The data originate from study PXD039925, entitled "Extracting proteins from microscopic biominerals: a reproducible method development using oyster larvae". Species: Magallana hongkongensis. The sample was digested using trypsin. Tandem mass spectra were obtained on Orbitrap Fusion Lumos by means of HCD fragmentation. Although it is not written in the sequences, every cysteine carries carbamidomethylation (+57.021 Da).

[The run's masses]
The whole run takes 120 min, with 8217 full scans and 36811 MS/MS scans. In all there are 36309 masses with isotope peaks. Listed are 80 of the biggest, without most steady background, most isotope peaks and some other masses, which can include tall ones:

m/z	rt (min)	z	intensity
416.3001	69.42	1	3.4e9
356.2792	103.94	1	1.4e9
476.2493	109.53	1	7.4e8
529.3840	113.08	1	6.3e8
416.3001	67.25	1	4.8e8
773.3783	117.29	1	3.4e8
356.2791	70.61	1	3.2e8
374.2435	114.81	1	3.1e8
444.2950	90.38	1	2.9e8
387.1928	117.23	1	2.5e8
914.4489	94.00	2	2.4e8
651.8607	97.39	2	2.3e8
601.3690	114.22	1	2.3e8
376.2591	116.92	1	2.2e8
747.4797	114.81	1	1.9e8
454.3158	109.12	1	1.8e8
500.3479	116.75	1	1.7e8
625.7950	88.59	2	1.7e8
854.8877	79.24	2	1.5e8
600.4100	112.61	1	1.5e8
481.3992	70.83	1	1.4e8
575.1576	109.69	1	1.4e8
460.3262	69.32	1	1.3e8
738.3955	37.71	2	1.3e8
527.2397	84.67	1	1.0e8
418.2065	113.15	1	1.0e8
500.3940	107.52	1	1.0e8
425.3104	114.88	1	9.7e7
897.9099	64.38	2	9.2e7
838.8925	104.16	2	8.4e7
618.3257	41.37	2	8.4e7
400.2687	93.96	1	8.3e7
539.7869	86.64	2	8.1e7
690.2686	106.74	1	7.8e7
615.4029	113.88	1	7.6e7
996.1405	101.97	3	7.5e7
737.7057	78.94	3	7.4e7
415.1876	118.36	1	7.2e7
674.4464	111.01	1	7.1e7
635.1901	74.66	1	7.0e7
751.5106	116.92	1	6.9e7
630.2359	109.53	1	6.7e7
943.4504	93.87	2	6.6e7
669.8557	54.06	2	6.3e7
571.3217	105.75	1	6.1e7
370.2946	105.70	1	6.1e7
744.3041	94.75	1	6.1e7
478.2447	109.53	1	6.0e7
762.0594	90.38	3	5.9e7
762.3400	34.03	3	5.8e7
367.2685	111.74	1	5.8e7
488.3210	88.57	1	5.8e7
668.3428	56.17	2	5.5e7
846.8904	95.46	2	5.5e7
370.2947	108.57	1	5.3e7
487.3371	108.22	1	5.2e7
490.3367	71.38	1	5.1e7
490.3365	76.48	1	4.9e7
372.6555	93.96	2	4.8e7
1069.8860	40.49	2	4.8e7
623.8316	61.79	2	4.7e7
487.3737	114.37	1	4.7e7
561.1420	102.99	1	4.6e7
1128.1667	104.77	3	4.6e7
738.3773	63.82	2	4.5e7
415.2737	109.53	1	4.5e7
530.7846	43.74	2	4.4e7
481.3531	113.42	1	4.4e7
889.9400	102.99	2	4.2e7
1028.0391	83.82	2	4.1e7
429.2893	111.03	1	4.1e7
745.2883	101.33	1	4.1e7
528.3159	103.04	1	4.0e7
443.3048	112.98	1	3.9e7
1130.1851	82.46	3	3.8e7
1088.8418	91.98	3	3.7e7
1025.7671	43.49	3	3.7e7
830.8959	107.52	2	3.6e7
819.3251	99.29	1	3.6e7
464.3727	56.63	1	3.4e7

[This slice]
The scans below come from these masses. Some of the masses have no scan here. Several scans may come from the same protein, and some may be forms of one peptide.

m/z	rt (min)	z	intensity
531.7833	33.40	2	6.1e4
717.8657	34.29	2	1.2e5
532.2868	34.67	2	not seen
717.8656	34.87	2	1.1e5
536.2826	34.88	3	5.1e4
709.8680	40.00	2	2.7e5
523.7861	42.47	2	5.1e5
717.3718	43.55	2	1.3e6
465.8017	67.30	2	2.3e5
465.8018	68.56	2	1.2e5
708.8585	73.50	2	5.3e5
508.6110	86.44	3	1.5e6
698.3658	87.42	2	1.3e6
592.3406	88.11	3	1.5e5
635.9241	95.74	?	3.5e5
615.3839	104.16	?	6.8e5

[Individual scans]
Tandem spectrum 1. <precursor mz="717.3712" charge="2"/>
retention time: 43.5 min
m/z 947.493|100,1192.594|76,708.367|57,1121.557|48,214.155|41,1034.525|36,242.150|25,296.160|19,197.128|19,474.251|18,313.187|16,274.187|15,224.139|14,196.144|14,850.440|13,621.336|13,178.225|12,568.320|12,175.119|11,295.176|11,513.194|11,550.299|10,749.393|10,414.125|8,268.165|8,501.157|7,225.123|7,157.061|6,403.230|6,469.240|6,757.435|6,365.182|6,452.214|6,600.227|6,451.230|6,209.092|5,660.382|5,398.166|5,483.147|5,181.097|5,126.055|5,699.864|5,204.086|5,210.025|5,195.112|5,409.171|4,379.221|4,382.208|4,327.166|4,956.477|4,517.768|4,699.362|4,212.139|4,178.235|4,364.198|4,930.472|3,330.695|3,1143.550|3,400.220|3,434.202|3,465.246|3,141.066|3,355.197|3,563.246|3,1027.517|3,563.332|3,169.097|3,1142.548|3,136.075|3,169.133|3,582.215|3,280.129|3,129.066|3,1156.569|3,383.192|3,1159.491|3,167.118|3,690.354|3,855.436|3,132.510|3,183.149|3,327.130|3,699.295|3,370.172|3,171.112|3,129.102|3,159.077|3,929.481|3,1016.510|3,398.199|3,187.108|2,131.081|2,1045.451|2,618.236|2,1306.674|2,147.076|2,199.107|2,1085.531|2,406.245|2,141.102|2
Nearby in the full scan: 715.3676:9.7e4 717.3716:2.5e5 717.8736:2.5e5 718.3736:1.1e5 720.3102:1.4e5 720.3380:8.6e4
Leading candidate: QLASSPTQAFEVR
Conf.: firm
Runners-up: n/a
Source protein: Uncharacterized protein (A0A8W8LAI1, Magallana gigas)
Matched peaks: 175.119: y1 +R, 274.187: y2 +V, 403.230: y3 +E, 550.299: y4 +F, 621.336: y5 +A, 749.393: y6 +Q, 850.440: y7 +T, 947.493: y8 +P, 474.251: y8^2, 1034.525: y9 +S, 517.768: y9^2, 1121.557: y10 +S, 1192.594: y11 +A, 242.150: b2 +QL, 313.187: b3 +A, 400.220: b4 +S, 929.481: y8-H2O, 930.472: y8-NH3, 465.246: y8-H2O^2, 1016.510: y9-H2O, 224.139: b2-H2O, 225.123: b2-NH3, 295.176: b3-H2O, 296.160: b3-NH3, 382.208: b4-H2O, 383.192: b4-NH3, 469.240: b5-H2O, 1142.548: b11-H2O, 214.155: a2, 708.367: prec-H2O^2, 131.081: internal AS-CO, 141.066: internal AS-H2O, 159.077: internal AS, 171.112: internal PT-CO, 181.097: internal PT-H2O, 199.107: internal PT, 327.166: internal PTQ, 1143.550: b11-H2O+i

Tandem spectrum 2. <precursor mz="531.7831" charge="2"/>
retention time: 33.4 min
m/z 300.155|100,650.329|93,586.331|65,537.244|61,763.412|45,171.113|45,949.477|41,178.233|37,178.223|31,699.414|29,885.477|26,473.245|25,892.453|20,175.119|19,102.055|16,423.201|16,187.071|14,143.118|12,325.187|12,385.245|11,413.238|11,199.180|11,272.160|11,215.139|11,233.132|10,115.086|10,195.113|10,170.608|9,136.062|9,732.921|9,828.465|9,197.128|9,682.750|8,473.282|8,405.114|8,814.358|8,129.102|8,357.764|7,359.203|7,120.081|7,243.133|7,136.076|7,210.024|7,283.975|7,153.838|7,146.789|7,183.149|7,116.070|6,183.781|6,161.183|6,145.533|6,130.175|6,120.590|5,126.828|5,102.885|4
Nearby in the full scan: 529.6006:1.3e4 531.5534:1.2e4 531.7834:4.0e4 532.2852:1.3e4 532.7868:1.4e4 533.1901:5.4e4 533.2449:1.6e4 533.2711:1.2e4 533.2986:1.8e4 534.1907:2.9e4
Leading candidate: LGEIINTM[Oxidation]R
Conf.: firm
Runners-up: n/a
Source protein: Uncharacterized protein (A0A8W8LAI1, Magallana gigas)
Matched peaks: 175.119: y1 +R, 423.201: y3 +TM[Oxidation], 537.244: y4 +N, 650.329: y5 +I, 763.412: y6 +I, 892.453: y7 +E, 949.477: y8 +G, 171.113: b2 +LG, 300.155: b3 +E, 413.238: b4 +I, 359.203: y3-CH4SO, 473.245: y4-CH4SO, 586.331: y5-CH4SO, 699.414: y6-CH4SO, 885.477: y8-CH4SO, 143.118: a2, 272.160: a3, 385.245: a4, 187.071: internal GE, 215.139: internal EI-CO, 243.133: internal EI, 102.055: E immonium

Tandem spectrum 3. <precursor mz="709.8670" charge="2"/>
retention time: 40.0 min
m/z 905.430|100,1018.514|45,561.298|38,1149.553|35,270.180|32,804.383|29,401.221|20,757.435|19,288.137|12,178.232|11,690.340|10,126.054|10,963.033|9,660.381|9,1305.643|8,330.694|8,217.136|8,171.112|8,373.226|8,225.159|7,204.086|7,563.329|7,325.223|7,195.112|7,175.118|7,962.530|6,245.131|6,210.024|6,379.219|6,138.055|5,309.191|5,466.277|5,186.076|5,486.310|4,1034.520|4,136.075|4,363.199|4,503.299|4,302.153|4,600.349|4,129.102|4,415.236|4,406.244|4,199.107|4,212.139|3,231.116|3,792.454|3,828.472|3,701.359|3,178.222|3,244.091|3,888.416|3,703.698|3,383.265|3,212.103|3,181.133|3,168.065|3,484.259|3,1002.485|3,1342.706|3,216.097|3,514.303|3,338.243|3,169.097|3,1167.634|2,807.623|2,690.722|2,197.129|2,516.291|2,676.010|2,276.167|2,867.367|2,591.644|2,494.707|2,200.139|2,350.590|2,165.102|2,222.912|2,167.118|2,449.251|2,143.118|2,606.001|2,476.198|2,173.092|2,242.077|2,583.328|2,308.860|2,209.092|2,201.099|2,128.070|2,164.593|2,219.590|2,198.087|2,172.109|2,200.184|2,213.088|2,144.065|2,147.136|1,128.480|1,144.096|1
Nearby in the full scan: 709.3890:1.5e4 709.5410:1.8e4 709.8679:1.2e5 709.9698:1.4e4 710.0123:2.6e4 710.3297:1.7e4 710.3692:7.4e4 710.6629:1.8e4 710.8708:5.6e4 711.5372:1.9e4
Leading candidate: IGVMITNEPTSTR
Conf.: firm
Runners-up: n/a
Source protein: Uncharacterized protein (A0A8W8LAI1, Magallana gigas)
Matched peaks: 175.118: y1 +R, 276.167: y2 +T, 363.199: y3 +S, 561.298: y5 +PT, 690.340: y6 +E, 804.383: y7 +N, 905.430: y8 +T, 1018.514: y9 +I, 1149.553: y10 +M, 1305.643: y12 +GV, 171.112: b2 +IG, 270.180: b3 +V, 401.221: b4 +M, 514.303: b5 +I, 143.118: a2, 373.226: a4, 486.310: a5, 701.359: prec-NH3^2, 198.087: internal TN-H2O, 199.107: internal PT, 216.097: internal TN, 217.136: internal MI-CO, 231.116: internal VM, 244.091: internal NE, 245.131: internal MI, 288.137: internal GVM

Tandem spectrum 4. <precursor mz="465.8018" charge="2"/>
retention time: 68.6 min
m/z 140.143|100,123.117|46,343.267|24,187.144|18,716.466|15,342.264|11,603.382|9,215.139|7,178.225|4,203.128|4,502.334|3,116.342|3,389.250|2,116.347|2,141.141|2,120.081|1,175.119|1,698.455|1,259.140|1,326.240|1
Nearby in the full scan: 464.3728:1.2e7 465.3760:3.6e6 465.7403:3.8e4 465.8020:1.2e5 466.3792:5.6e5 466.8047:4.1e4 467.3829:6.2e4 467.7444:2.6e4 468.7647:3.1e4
Leading candidate: TLLTILTR
Conf.: firm
Runners-up: n/a
Source protein: Uncharacterized protein (A0A8W8LAI1, Magallana gigas)
Matched peaks: 175.119: y1 +R, 389.250: y3 +LT, 502.334: y4 +I, 603.382: y5 +T, 716.466: y6 +L, 215.139: b2 +TL, 259.140: y2-NH3, 698.455: y6-H2O, 187.144: a2

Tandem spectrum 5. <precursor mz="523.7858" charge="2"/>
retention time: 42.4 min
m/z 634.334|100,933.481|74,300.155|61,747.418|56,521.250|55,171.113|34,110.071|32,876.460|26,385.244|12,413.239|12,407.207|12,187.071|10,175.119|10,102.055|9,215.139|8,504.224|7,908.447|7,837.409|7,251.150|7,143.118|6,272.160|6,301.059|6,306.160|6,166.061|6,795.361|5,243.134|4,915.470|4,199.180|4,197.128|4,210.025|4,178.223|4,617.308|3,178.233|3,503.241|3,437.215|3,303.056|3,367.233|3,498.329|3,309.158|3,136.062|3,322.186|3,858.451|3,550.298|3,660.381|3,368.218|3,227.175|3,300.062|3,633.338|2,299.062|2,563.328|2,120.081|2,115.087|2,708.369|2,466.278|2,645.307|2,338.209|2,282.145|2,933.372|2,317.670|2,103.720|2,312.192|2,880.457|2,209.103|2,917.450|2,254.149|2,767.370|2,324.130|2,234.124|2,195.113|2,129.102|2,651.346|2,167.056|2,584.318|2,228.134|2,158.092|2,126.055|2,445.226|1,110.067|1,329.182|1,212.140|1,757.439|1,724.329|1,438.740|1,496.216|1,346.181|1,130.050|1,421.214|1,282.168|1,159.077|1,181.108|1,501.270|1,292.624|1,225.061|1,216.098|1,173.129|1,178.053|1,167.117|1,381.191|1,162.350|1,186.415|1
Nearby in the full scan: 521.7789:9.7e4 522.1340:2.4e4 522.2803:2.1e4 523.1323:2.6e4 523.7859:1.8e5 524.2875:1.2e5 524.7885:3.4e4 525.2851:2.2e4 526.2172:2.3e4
Compared with scan 2, this peptide measures about 15.99 Da lighter. The peaks in common include scan 2's b2, b3, b4 and y1. Moved by the same mass: scan 2's y3 to 407.207, y4 to 521.250, y5 to 634.334, y6 to 747.418, y7 to 876.460.
Leading candidate: LGEIINTMR
Conf.: firm
Runners-up: n/a
Source protein: Uncharacterized protein (A0A8W8LAI1, Magallana gigas)
Matched peaks: 175.119: y1 +R, 306.160: y2 +M, 407.207: y3 +T, 521.250: y4 +N, 634.334: y5 +I, 317.670: y5^2, 747.418: y6 +I, 876.460: y7 +E, 933.481: y8 +G, 171.113: b2 +LG, 300.155: b3 +E, 413.239: b4 +I, 158.092: y1-NH3, 503.241: y4-H2O, 504.224: y4-NH3, 617.308: y5-NH3, 309.158: y5-NH3^2, 858.451: y7-H2O, 915.470: y8-H2O, 282.145: b3-H2O, 143.118: a2, 272.160: a3, 385.244: a4, 159.077: internal GE-CO, 187.071: internal GE, 199.180: internal II-CO, 215.139: internal EI-CO, 216.098: internal NT, 227.175: internal II, 228.134: internal IN, 243.134: internal EI, 329.182: internal INT, 102.055: E immonium

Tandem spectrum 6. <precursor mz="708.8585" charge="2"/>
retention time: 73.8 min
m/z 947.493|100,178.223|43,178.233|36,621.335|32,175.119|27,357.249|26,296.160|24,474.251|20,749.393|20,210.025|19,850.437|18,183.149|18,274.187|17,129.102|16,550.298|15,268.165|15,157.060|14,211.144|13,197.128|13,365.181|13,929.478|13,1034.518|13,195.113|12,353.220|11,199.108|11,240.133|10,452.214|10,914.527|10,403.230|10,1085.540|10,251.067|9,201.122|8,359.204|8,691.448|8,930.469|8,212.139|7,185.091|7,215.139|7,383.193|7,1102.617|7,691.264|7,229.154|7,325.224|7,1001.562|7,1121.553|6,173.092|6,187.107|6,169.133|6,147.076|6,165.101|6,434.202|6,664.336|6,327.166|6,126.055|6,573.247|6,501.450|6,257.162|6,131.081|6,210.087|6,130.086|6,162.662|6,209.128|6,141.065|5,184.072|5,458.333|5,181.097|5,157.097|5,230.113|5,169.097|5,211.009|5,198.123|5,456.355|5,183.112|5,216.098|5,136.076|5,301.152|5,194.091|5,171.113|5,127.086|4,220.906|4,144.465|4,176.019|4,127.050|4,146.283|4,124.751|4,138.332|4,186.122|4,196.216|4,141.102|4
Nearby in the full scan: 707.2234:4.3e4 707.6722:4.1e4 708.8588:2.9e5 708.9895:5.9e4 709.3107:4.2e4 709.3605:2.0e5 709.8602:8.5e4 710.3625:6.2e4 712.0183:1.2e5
Compared with scan 1, this peptide measures about 17.03 Da lighter. The peaks in common include that scan's y4, y5, y6, y7, y8, y8^2, y9 and y10. Moved by the same mass: scan 1's b3 to 296.160, b4 to 383.193.
Leading candidate: [Gln->pyro-Glu]-QLASSPTQAFEVR
Conf.: firm
Runners-up: n/a
Source protein: Uncharacterized protein (A0A8W8LAI1, Magallana gigas)
Matched peaks: 175.119: y1 +R, 274.187: y2 +V, 403.230: y3 +E, 550.298: y4 +F, 621.335: y5 +A, 749.393: y6 +Q, 850.437: y7 +T, 947.493: y8 +P, 474.251: y8^2, 1034.518: y9 +S, 1121.553: y10 +S, 296.160: b3 +[Gln->pyro-Glu]-QLA, 383.193: b4 +S, 257.162: y2-NH3, 929.478: y8-H2O, 930.469: y8-NH3, 365.181: b4-H2O, 452.214: b5-H2O, 197.128: a2, 268.165: a3, 157.097: internal SP-CO, 171.113: internal PT-CO, 181.097: internal PT-H2O, 185.091: internal SP, 199.108: internal PT, 230.113: internal TQ, 301.152: internal TQA, 327.166: internal PTQ

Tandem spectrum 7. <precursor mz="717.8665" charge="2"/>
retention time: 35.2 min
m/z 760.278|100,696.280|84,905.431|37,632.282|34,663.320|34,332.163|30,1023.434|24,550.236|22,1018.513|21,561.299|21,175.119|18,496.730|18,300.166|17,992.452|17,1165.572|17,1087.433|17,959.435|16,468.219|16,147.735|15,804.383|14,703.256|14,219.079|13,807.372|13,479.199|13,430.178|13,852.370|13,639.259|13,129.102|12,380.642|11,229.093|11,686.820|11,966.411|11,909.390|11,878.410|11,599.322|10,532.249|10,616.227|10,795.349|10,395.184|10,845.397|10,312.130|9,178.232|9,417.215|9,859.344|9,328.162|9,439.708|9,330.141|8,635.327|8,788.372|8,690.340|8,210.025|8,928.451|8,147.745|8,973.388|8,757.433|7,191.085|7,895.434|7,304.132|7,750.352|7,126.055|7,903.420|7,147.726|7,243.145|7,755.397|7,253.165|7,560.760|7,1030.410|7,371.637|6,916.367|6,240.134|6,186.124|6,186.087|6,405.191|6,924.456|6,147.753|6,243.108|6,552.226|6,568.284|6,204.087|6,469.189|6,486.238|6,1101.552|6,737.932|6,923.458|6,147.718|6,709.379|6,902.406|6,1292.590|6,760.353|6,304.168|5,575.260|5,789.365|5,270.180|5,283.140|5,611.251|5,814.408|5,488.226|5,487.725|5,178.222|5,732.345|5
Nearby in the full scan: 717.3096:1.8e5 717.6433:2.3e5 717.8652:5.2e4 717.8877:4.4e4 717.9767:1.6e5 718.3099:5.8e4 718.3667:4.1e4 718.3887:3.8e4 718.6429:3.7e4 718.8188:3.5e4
Against scan 3, this peptide measures about 16.00 Da heavier. The peaks in common include scan 3's b3, y1, y5, y6, y7, y8 and y9. Shifted by that mass: that scan's b4 to 417.215.
Leading candidate: IGVM[Oxidation]ITNEPTSTR
Conf.: good
Runners-up: n/a
Source protein: Uncharacterized protein (A0A8W8LAI1, Magallana gigas)
Matched peaks: 175.119: y1 +R, 561.299: y5, 690.340: y6 +E, 804.383: y7 +N, 905.431: y8 +T, 1018.513: y9 +I, 270.180: b3 +IGV, 417.215: b4 +M[Oxidation], 1101.552: y10-CH4SO

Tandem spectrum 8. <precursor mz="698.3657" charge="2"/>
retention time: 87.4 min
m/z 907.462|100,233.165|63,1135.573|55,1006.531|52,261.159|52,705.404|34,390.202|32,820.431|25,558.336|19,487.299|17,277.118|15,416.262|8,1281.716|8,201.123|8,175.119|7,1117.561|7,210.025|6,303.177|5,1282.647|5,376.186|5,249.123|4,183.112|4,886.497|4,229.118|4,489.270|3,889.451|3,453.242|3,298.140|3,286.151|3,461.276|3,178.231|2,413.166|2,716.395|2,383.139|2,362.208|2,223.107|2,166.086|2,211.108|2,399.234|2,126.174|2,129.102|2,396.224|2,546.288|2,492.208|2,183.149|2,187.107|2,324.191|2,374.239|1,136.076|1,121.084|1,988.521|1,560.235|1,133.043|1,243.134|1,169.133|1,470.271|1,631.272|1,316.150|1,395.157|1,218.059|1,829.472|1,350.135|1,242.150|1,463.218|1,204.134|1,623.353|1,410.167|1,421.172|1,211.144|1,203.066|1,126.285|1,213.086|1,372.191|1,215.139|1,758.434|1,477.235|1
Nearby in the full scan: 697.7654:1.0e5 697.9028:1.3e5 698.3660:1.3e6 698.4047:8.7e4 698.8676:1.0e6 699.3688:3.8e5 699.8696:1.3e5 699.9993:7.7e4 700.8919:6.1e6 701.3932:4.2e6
Leading candidate: LFEVSDFAALQR
Conf.: firm
Runners-up: n/a
Source protein: Uncharacterized protein (A0A8W8LAI1, Magallana gigas)
Matched peaks: 175.119: y1 +R, 303.177: y2 +Q, 416.262: y3 +L, 487.299: y4 +A, 558.336: y5 +A, 705.404: y6 +F, 820.431: y7 +D, 907.462: y8 +S, 1006.531: y9 +V, 1135.573: y10 +E, 1282.647: y11 +F, 261.159: b2 +LF, 390.202: b3 +E, 489.270: b4 +V, 286.151: y2-NH3, 399.234: y3-NH3, 470.271: y4-NH3, 889.451: y8-H2O, 988.521: y9-H2O, 1117.561: y10-H2O, 372.191: b3-H2O, 233.165: a2, 362.208: a3, 461.276: a4, 187.107: internal VS, 201.123: internal EV-CO, 203.066: internal SD, 211.108: internal EV-H2O, 229.118: internal EV, 242.150: internal LQ, 249.123: internal FE-CO, 277.118: internal FE, 298.140: internal EVS-H2O, 316.150: internal EVS, 350.135: internal SDF, 376.186: internal FEV, 421.172: internal SDFA, 463.218: internal FEVS

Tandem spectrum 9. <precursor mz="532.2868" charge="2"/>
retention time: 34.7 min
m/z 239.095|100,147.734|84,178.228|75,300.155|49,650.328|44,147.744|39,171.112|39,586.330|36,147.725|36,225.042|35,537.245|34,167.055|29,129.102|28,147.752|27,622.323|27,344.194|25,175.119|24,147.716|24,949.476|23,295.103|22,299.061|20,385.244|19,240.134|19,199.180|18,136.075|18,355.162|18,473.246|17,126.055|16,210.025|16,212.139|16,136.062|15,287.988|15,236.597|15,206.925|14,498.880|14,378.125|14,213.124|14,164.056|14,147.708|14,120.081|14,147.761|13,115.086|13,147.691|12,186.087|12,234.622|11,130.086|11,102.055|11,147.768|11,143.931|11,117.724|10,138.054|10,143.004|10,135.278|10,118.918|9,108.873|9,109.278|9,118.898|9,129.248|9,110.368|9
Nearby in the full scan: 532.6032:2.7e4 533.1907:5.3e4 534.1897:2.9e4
Leading candidate: LGEIINTM[Oxidation]R picked at isotope +1
Conf.: firm
Runners-up: n/a
Source protein: Uncharacterized protein (A0A8W8LAI1, Magallana gigas)
Matched peaks: 175.119: y1 +R, 537.245: y4 +NTM[Oxidation], 650.328: y5 +I, 949.476: y8 +GEI, 171.112: b2 +LG, 300.155: b3 +E, 473.246: y4-CH4SO, 586.330: y5-CH4SO, 102.055: E immonium

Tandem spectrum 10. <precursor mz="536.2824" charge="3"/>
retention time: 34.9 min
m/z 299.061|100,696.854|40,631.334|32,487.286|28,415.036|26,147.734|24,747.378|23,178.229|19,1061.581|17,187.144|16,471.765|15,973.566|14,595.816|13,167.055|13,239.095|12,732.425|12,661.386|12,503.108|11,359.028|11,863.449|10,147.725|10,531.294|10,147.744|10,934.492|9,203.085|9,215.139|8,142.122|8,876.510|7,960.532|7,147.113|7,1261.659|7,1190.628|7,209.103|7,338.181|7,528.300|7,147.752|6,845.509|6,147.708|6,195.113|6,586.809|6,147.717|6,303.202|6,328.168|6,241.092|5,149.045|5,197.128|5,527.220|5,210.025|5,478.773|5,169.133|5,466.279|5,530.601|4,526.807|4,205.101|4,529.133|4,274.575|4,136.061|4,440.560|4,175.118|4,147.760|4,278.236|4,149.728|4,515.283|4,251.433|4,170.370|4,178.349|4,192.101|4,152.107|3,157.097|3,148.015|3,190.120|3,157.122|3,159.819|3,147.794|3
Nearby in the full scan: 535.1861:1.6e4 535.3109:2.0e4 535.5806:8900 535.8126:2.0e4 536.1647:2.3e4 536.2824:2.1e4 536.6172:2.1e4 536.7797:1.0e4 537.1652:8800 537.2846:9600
Leading candidate: LTMAETDLAKTEGVK
Conf.: firm
Runners-up: n/a
Source protein: Uncharacterized protein (A0A8W8LAI1, Magallana gigas)
Matched peaks: 147.113: y1 +K, 303.202: y3 +GV, 152.107: y3^2, 661.386: y6 +KTE, 732.425: y7 +A, 845.509: y8 +L, 960.532: y9 +D, 1061.581: y10 +T, 531.294: y10^2, 1190.628: y11 +E, 595.816: y11^2, 1261.659: y12 +A, 631.334: y12^2, 696.854: y13^2 +M, 747.378: y14^2 +T, 215.139: b2 +LT, 515.283: y5-H2O, 471.765: y9-H2O^2, 586.809: y11-H2O^2, 197.128: b2-H2O, 328.168: b3-H2O, 187.144: a2, 530.601: prec-NH3^3

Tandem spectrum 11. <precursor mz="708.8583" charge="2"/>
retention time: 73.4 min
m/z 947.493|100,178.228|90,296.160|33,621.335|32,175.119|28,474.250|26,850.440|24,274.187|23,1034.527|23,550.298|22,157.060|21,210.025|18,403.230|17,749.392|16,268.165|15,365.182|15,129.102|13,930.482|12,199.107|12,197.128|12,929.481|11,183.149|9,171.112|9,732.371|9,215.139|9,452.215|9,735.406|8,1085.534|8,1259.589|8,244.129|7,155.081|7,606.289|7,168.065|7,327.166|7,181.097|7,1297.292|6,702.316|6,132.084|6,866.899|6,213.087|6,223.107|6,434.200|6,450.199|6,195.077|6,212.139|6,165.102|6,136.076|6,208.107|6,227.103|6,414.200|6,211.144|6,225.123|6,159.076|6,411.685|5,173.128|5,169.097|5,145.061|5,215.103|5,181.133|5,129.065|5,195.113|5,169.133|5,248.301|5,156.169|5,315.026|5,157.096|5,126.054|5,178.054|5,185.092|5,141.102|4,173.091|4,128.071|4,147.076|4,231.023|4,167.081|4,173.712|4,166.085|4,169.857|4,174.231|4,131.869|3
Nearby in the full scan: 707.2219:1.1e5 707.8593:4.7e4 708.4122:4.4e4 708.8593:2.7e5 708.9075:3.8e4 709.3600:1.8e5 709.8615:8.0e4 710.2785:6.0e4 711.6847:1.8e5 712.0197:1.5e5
The same precursor as scan 6 and at about the same time. Recurring here: scan 6's y3, y4, y5, y6, y7, y8, y8^2 and y9.
Leading candidate: [Gln->pyro-Glu]-QLASSPTQAFEVR
Conf.: firm
Runners-up: n/a
Source protein: Uncharacterized protein (A0A8W8LAI1, Magallana gigas)
Matched peaks: 175.119: y1 +R, 274.187: y2 +V, 403.230: y3 +E, 550.298: y4 +F, 621.335: y5 +A, 749.392: y6 +Q, 850.440: y7 +T, 947.493: y8 +P, 474.250: y8^2, 1034.527: y9 +S, 225.123: b2 +[Gln->pyro-Glu]-QL, 296.160: b3 +A, 732.371: y6-NH3, 929.481: y8-H2O, 365.182: b4-H2O, 452.215: b5-H2O, 197.128: a2, 268.165: a3, 157.096: internal SP-CO, 159.076: internal AS, 167.081: internal SP-H2O, 171.112: internal PT-CO, 181.097: internal PT-H2O, 185.092: internal SP, 199.107: internal PT, 327.166: internal PTQ, 414.200: internal SPTQ, 930.482: y8-H2O+i

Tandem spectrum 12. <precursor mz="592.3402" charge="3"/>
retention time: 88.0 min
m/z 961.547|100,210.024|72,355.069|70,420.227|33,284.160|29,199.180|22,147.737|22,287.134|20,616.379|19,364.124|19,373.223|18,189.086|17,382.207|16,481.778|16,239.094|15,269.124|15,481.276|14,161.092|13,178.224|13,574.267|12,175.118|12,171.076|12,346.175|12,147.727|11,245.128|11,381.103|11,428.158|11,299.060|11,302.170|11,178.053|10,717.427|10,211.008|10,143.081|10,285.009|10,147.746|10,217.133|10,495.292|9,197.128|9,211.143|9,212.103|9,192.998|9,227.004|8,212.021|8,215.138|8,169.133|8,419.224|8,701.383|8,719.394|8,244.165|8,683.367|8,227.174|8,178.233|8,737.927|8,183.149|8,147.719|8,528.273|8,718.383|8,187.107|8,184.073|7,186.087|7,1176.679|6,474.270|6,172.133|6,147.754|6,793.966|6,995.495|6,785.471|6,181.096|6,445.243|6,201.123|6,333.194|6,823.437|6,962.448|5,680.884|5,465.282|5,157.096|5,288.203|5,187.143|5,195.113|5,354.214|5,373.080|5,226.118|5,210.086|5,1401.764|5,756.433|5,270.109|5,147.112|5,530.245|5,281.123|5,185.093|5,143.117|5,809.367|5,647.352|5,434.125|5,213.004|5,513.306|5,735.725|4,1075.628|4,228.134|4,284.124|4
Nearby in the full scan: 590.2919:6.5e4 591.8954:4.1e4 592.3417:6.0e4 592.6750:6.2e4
Leading candidate: STLIGQTIPFTPFKPK
Conf.: firm
Runners-up: n/a
Source protein: Uncharacterized protein (A0A8W8LAI1, Magallana gigas)
Matched peaks: 147.112: y1 +K, 244.165: y2 +P, 616.379: y5 +PFK, 717.427: y6 +T, 961.547: y8 +PF, 481.276: y8^2, 680.884: y12^2, 793.966: y14^2 +LI, 189.086: b2 +ST, 302.170: b3 +L, 701.383: b7, 171.076: b2-H2O, 284.160: b3-H2O, 683.367: b7-H2O, 161.092: a2, 269.124: internal GQT-H2O, 287.134: internal GQT, 346.175: internal PFT, 373.223: internal PFK, 474.270: internal TPFK, 481.778: y8^2+i

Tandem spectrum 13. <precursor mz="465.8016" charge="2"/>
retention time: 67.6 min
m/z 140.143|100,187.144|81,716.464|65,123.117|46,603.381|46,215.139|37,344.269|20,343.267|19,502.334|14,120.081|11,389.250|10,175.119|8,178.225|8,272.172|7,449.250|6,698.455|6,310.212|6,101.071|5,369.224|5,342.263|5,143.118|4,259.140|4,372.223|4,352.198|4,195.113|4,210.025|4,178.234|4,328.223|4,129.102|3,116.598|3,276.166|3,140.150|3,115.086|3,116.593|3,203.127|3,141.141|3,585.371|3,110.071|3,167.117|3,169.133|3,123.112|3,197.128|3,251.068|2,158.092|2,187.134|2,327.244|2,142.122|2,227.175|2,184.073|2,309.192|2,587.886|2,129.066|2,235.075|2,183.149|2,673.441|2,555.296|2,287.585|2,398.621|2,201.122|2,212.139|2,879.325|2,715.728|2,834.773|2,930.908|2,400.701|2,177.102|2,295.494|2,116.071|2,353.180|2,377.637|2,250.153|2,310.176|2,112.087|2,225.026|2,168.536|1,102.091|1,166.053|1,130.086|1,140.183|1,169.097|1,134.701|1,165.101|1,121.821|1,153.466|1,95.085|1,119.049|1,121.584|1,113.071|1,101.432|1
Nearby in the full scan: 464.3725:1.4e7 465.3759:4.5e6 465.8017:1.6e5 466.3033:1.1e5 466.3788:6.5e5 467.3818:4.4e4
The same precursor as scan 4. Recurring here: scan 4's b2, y1, y3, y4, y5 and y6.
Leading candidate: TLLTILTR
Conf.: firm
Runners-up: n/a
Source protein: Uncharacterized protein (A0A8W8LAI1, Magallana gigas)
Matched peaks: 175.119: y1 +R, 276.166: y2 +T, 389.250: y3 +L, 502.334: y4 +I, 603.381: y5 +T, 716.464: y6 +L, 215.139: b2 +TL, 328.223: b3 +L, 158.092: y1-NH3, 259.140: y2-NH3, 372.223: y3-NH3, 585.371: y5-H2O, 698.455: y6-H2O, 197.128: b2-H2O, 310.212: b3-H2O, 187.144: a2, 227.175: internal LL, 112.087: R-NH3 immonium

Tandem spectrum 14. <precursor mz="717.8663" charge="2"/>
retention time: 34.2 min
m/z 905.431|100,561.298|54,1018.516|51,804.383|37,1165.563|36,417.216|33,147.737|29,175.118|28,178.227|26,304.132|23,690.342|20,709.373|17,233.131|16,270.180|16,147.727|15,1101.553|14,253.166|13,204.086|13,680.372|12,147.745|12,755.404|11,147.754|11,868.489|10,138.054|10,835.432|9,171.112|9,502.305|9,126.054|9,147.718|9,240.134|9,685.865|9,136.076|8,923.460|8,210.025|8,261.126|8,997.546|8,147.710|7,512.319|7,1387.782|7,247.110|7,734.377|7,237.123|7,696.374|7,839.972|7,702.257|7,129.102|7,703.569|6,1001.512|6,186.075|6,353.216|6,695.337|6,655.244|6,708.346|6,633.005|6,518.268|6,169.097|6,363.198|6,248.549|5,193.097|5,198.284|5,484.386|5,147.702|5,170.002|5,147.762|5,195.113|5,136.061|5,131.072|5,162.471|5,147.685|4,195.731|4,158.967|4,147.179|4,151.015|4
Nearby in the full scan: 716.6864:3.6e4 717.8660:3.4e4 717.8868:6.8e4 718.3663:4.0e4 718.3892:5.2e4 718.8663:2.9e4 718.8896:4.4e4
The same precursor as scan 7. The peaks in common include that scan's b3, b4, y1, y5, y6, y7, y8 and y9.
Leading candidate: IGVM[Oxidation]ITNEPTSTR
Conf.: firm
Runners-up: n/a
Source protein: Uncharacterized protein (A0A8W8LAI1, Magallana gigas)
Matched peaks: 175.118: y1 +R, 363.198: y3 +ST, 561.298: y5 +PT, 690.342: y6 +E, 804.383: y7 +N, 905.431: y8 +T, 1018.516: y9 +I, 171.112: b2 +IG, 270.180: b3 +V, 417.216: b4 +M[Oxidation], 1101.553: y10-CH4SO, 353.216: b4-CH4SO, 685.865: prec-CH4SO^2, 233.131: internal M[Oxidation]I-CO, 247.110: internal VM[Oxidation], 261.126: internal M[Oxidation]I, 304.132: internal GVM[Oxidation]

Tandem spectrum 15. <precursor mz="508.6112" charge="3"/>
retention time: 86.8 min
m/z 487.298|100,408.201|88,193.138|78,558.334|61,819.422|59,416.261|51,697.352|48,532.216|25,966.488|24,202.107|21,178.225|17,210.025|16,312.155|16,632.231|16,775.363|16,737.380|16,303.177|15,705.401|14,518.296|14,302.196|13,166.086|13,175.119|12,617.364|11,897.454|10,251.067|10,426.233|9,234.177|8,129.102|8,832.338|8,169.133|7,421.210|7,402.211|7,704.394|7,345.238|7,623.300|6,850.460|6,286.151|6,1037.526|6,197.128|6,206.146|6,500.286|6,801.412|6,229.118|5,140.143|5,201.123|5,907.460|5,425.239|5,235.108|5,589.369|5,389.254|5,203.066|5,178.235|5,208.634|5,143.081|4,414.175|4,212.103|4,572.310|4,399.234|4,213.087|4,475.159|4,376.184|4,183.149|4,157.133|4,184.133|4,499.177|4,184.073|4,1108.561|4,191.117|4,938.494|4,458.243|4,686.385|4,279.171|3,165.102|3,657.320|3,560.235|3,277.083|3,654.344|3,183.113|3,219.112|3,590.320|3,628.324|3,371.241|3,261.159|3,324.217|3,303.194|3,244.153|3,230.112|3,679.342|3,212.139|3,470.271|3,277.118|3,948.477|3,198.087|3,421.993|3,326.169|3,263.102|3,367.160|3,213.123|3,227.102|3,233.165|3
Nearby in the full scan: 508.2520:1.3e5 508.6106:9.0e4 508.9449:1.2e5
Against scan 8, the neutral mass is about 128.09 Da heavier. The peaks in common include that scan's y1, y2, y3, y4, y5, y6 and y8. Moved by the same mass: that scan's b2 to 389.254 (b3 here), b3 to 518.296 (b4 here), b4 to 617.364 (b5 here).
Leading candidate: KLFEVSDFAALQR
Conf.: firm
Runners-up: n/a
Source protein: Uncharacterized protein (A0A8W8LAI1, Magallana gigas)
Matched peaks: 175.119: y1 +R, 303.177: y2 +Q, 416.261: y3 +L, 208.634: y3^2, 487.298: y4 +A, 244.153: y4^2, 558.334: y5 +A, 705.401: y6 +F, 907.460: y8 +SD, 389.254: b3 +KLF, 518.296: b4 +E, 617.364: b5 +V, 704.394: b6 +S, 819.422: b7 +D, 966.488: b8 +F, 1037.526: b9 +A, 1108.561: b10 +A, 286.151: y2-NH3, 399.234: y3-NH3, 470.271: y4-NH3, 371.241: b3-H2O, 500.286: b4-H2O, 686.385: b6-H2O, 801.412: b7-H2O, 948.477: b8-H2O, 589.369: a5, 938.494: a8, 376.184: internal FEV

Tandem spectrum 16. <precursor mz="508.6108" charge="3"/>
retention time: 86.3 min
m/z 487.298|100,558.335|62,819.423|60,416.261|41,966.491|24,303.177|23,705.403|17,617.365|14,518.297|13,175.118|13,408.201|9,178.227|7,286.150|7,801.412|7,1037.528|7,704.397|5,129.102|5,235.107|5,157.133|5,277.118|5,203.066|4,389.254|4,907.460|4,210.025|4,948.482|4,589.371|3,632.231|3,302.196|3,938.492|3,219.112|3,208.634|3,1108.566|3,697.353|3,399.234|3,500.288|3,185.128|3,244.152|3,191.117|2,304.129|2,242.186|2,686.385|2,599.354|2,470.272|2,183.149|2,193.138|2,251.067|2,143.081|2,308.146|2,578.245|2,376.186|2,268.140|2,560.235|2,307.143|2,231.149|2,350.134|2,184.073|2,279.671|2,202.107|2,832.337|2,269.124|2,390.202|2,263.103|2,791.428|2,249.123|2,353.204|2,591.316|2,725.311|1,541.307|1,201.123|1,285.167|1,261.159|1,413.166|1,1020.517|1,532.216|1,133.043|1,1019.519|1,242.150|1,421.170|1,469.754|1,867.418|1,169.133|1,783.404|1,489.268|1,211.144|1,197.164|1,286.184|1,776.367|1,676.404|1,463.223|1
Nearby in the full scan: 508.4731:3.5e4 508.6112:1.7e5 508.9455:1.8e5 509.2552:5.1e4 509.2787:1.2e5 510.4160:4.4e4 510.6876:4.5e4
The same precursor as scan 15 and at about the same time. The peaks in common include that scan's y2, y3, y3^2, y4, y4^2, y5, y6 and y8.
Leading candidate: KLFEVSDFAALQR
Conf.: firm
Runners-up: n/a
Source protein: Uncharacterized protein (A0A8W8LAI1, Magallana gigas)
Matched peaks: 175.118: y1 +R, 303.177: y2 +Q, 416.261: y3 +L, 208.634: y3^2, 487.298: y4 +A, 244.152: y4^2, 558.335: y5 +A, 279.671: y5^2, 705.403: y6 +F, 353.204: y6^2, 907.460: y8 +SD, 242.186: b2 +KL, 389.254: b3 +F, 518.297: b4 +E, 617.365: b5 +V, 704.397: b6 +S, 819.423: b7 +D, 966.491: b8 +F, 1037.528: b9 +A, 1108.566: b10 +A, 285.167: y2-H2O, 286.150: y2-NH3, 399.234: y3-NH3, 470.272: y4-NH3, 541.307: y5-NH3, 500.288: b4-H2O, 599.354: b5-H2O, 686.385: b6-H2O, 801.412: b7-H2O, 948.482: b8-H2O, 1019.519: b9-H2O, 589.371: a5, 676.404: a6, 791.428: a7, 938.492: a8, 143.081: internal AA, 157.133: internal AL-CO, 185.128: internal AL, 191.117: internal FA-CO, 203.066: internal SD, 219.112: internal FA, 235.107: internal DF-CO, 242.150: internal LQ, 249.123: internal FE-CO, 261.159: internal LF, 263.103: internal DF, 277.118: internal FE, 350.134: internal SDF, 376.186: internal FEV, 390.202: internal LFE, 421.170: internal SDFA, 489.268: internal LFEV, 1020.517: b9-H2O+i

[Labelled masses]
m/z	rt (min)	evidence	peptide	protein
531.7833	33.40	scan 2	LGEIINTM[Oxidation]R	Uncharacterized protein (A0A8W8LAI1)
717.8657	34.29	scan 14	IGVM[Oxidation]ITNEPTSTR	Uncharacterized protein (A0A8W8LAI1)
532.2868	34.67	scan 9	LGEIINTM[Oxidation]R picked at isotope +1	Uncharacterized protein (A0A8W8LAI1)
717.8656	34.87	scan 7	IGVM[Oxidation]ITNEPTSTR	Uncharacterized protein (A0A8W8LAI1)
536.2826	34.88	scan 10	LTMAETDLAKTEGVK	Uncharacterized protein (A0A8W8LAI1)
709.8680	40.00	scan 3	IGVMITNEPTSTR	Uncharacterized protein (A0A8W8LAI1)
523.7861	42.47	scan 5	LGEIINTMR	Uncharacterized protein (A0A8W8LAI1)
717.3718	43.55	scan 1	QLASSPTQAFEVR	Uncharacterized protein (A0A8W8LAI1)
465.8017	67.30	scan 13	TLLTILTR	Uncharacterized protein (A0A8W8LAI1)
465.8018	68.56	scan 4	TLLTILTR	Uncharacterized protein (A0A8W8LAI1)
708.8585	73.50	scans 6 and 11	[Gln->pyro-Glu]-QLASSPTQAFEVR	Uncharacterized protein (A0A8W8LAI1)
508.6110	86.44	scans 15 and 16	KLFEVSDFAALQR	Uncharacterized protein (A0A8W8LAI1)
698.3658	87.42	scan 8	LFEVSDFAALQR	Uncharacterized protein (A0A8W8LAI1)
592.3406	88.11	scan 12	STLIGQTIPFTPFKPK	Uncharacterized protein (A0A8W8LAI1)
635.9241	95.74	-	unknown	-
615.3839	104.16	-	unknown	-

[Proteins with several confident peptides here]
- Scans 1, 2, 3, 4, 5, 6, 7, 8, 9, 10, 11, 12, 13, 14, 15 and 16: 8 peptides of Uncharacterized protein (A0A8W8LAI1, Magallana gigas). These scans cover residues 386-398, 403-411, 496-519, 604-616, 760-772 and 774-788 of its 2493 residues.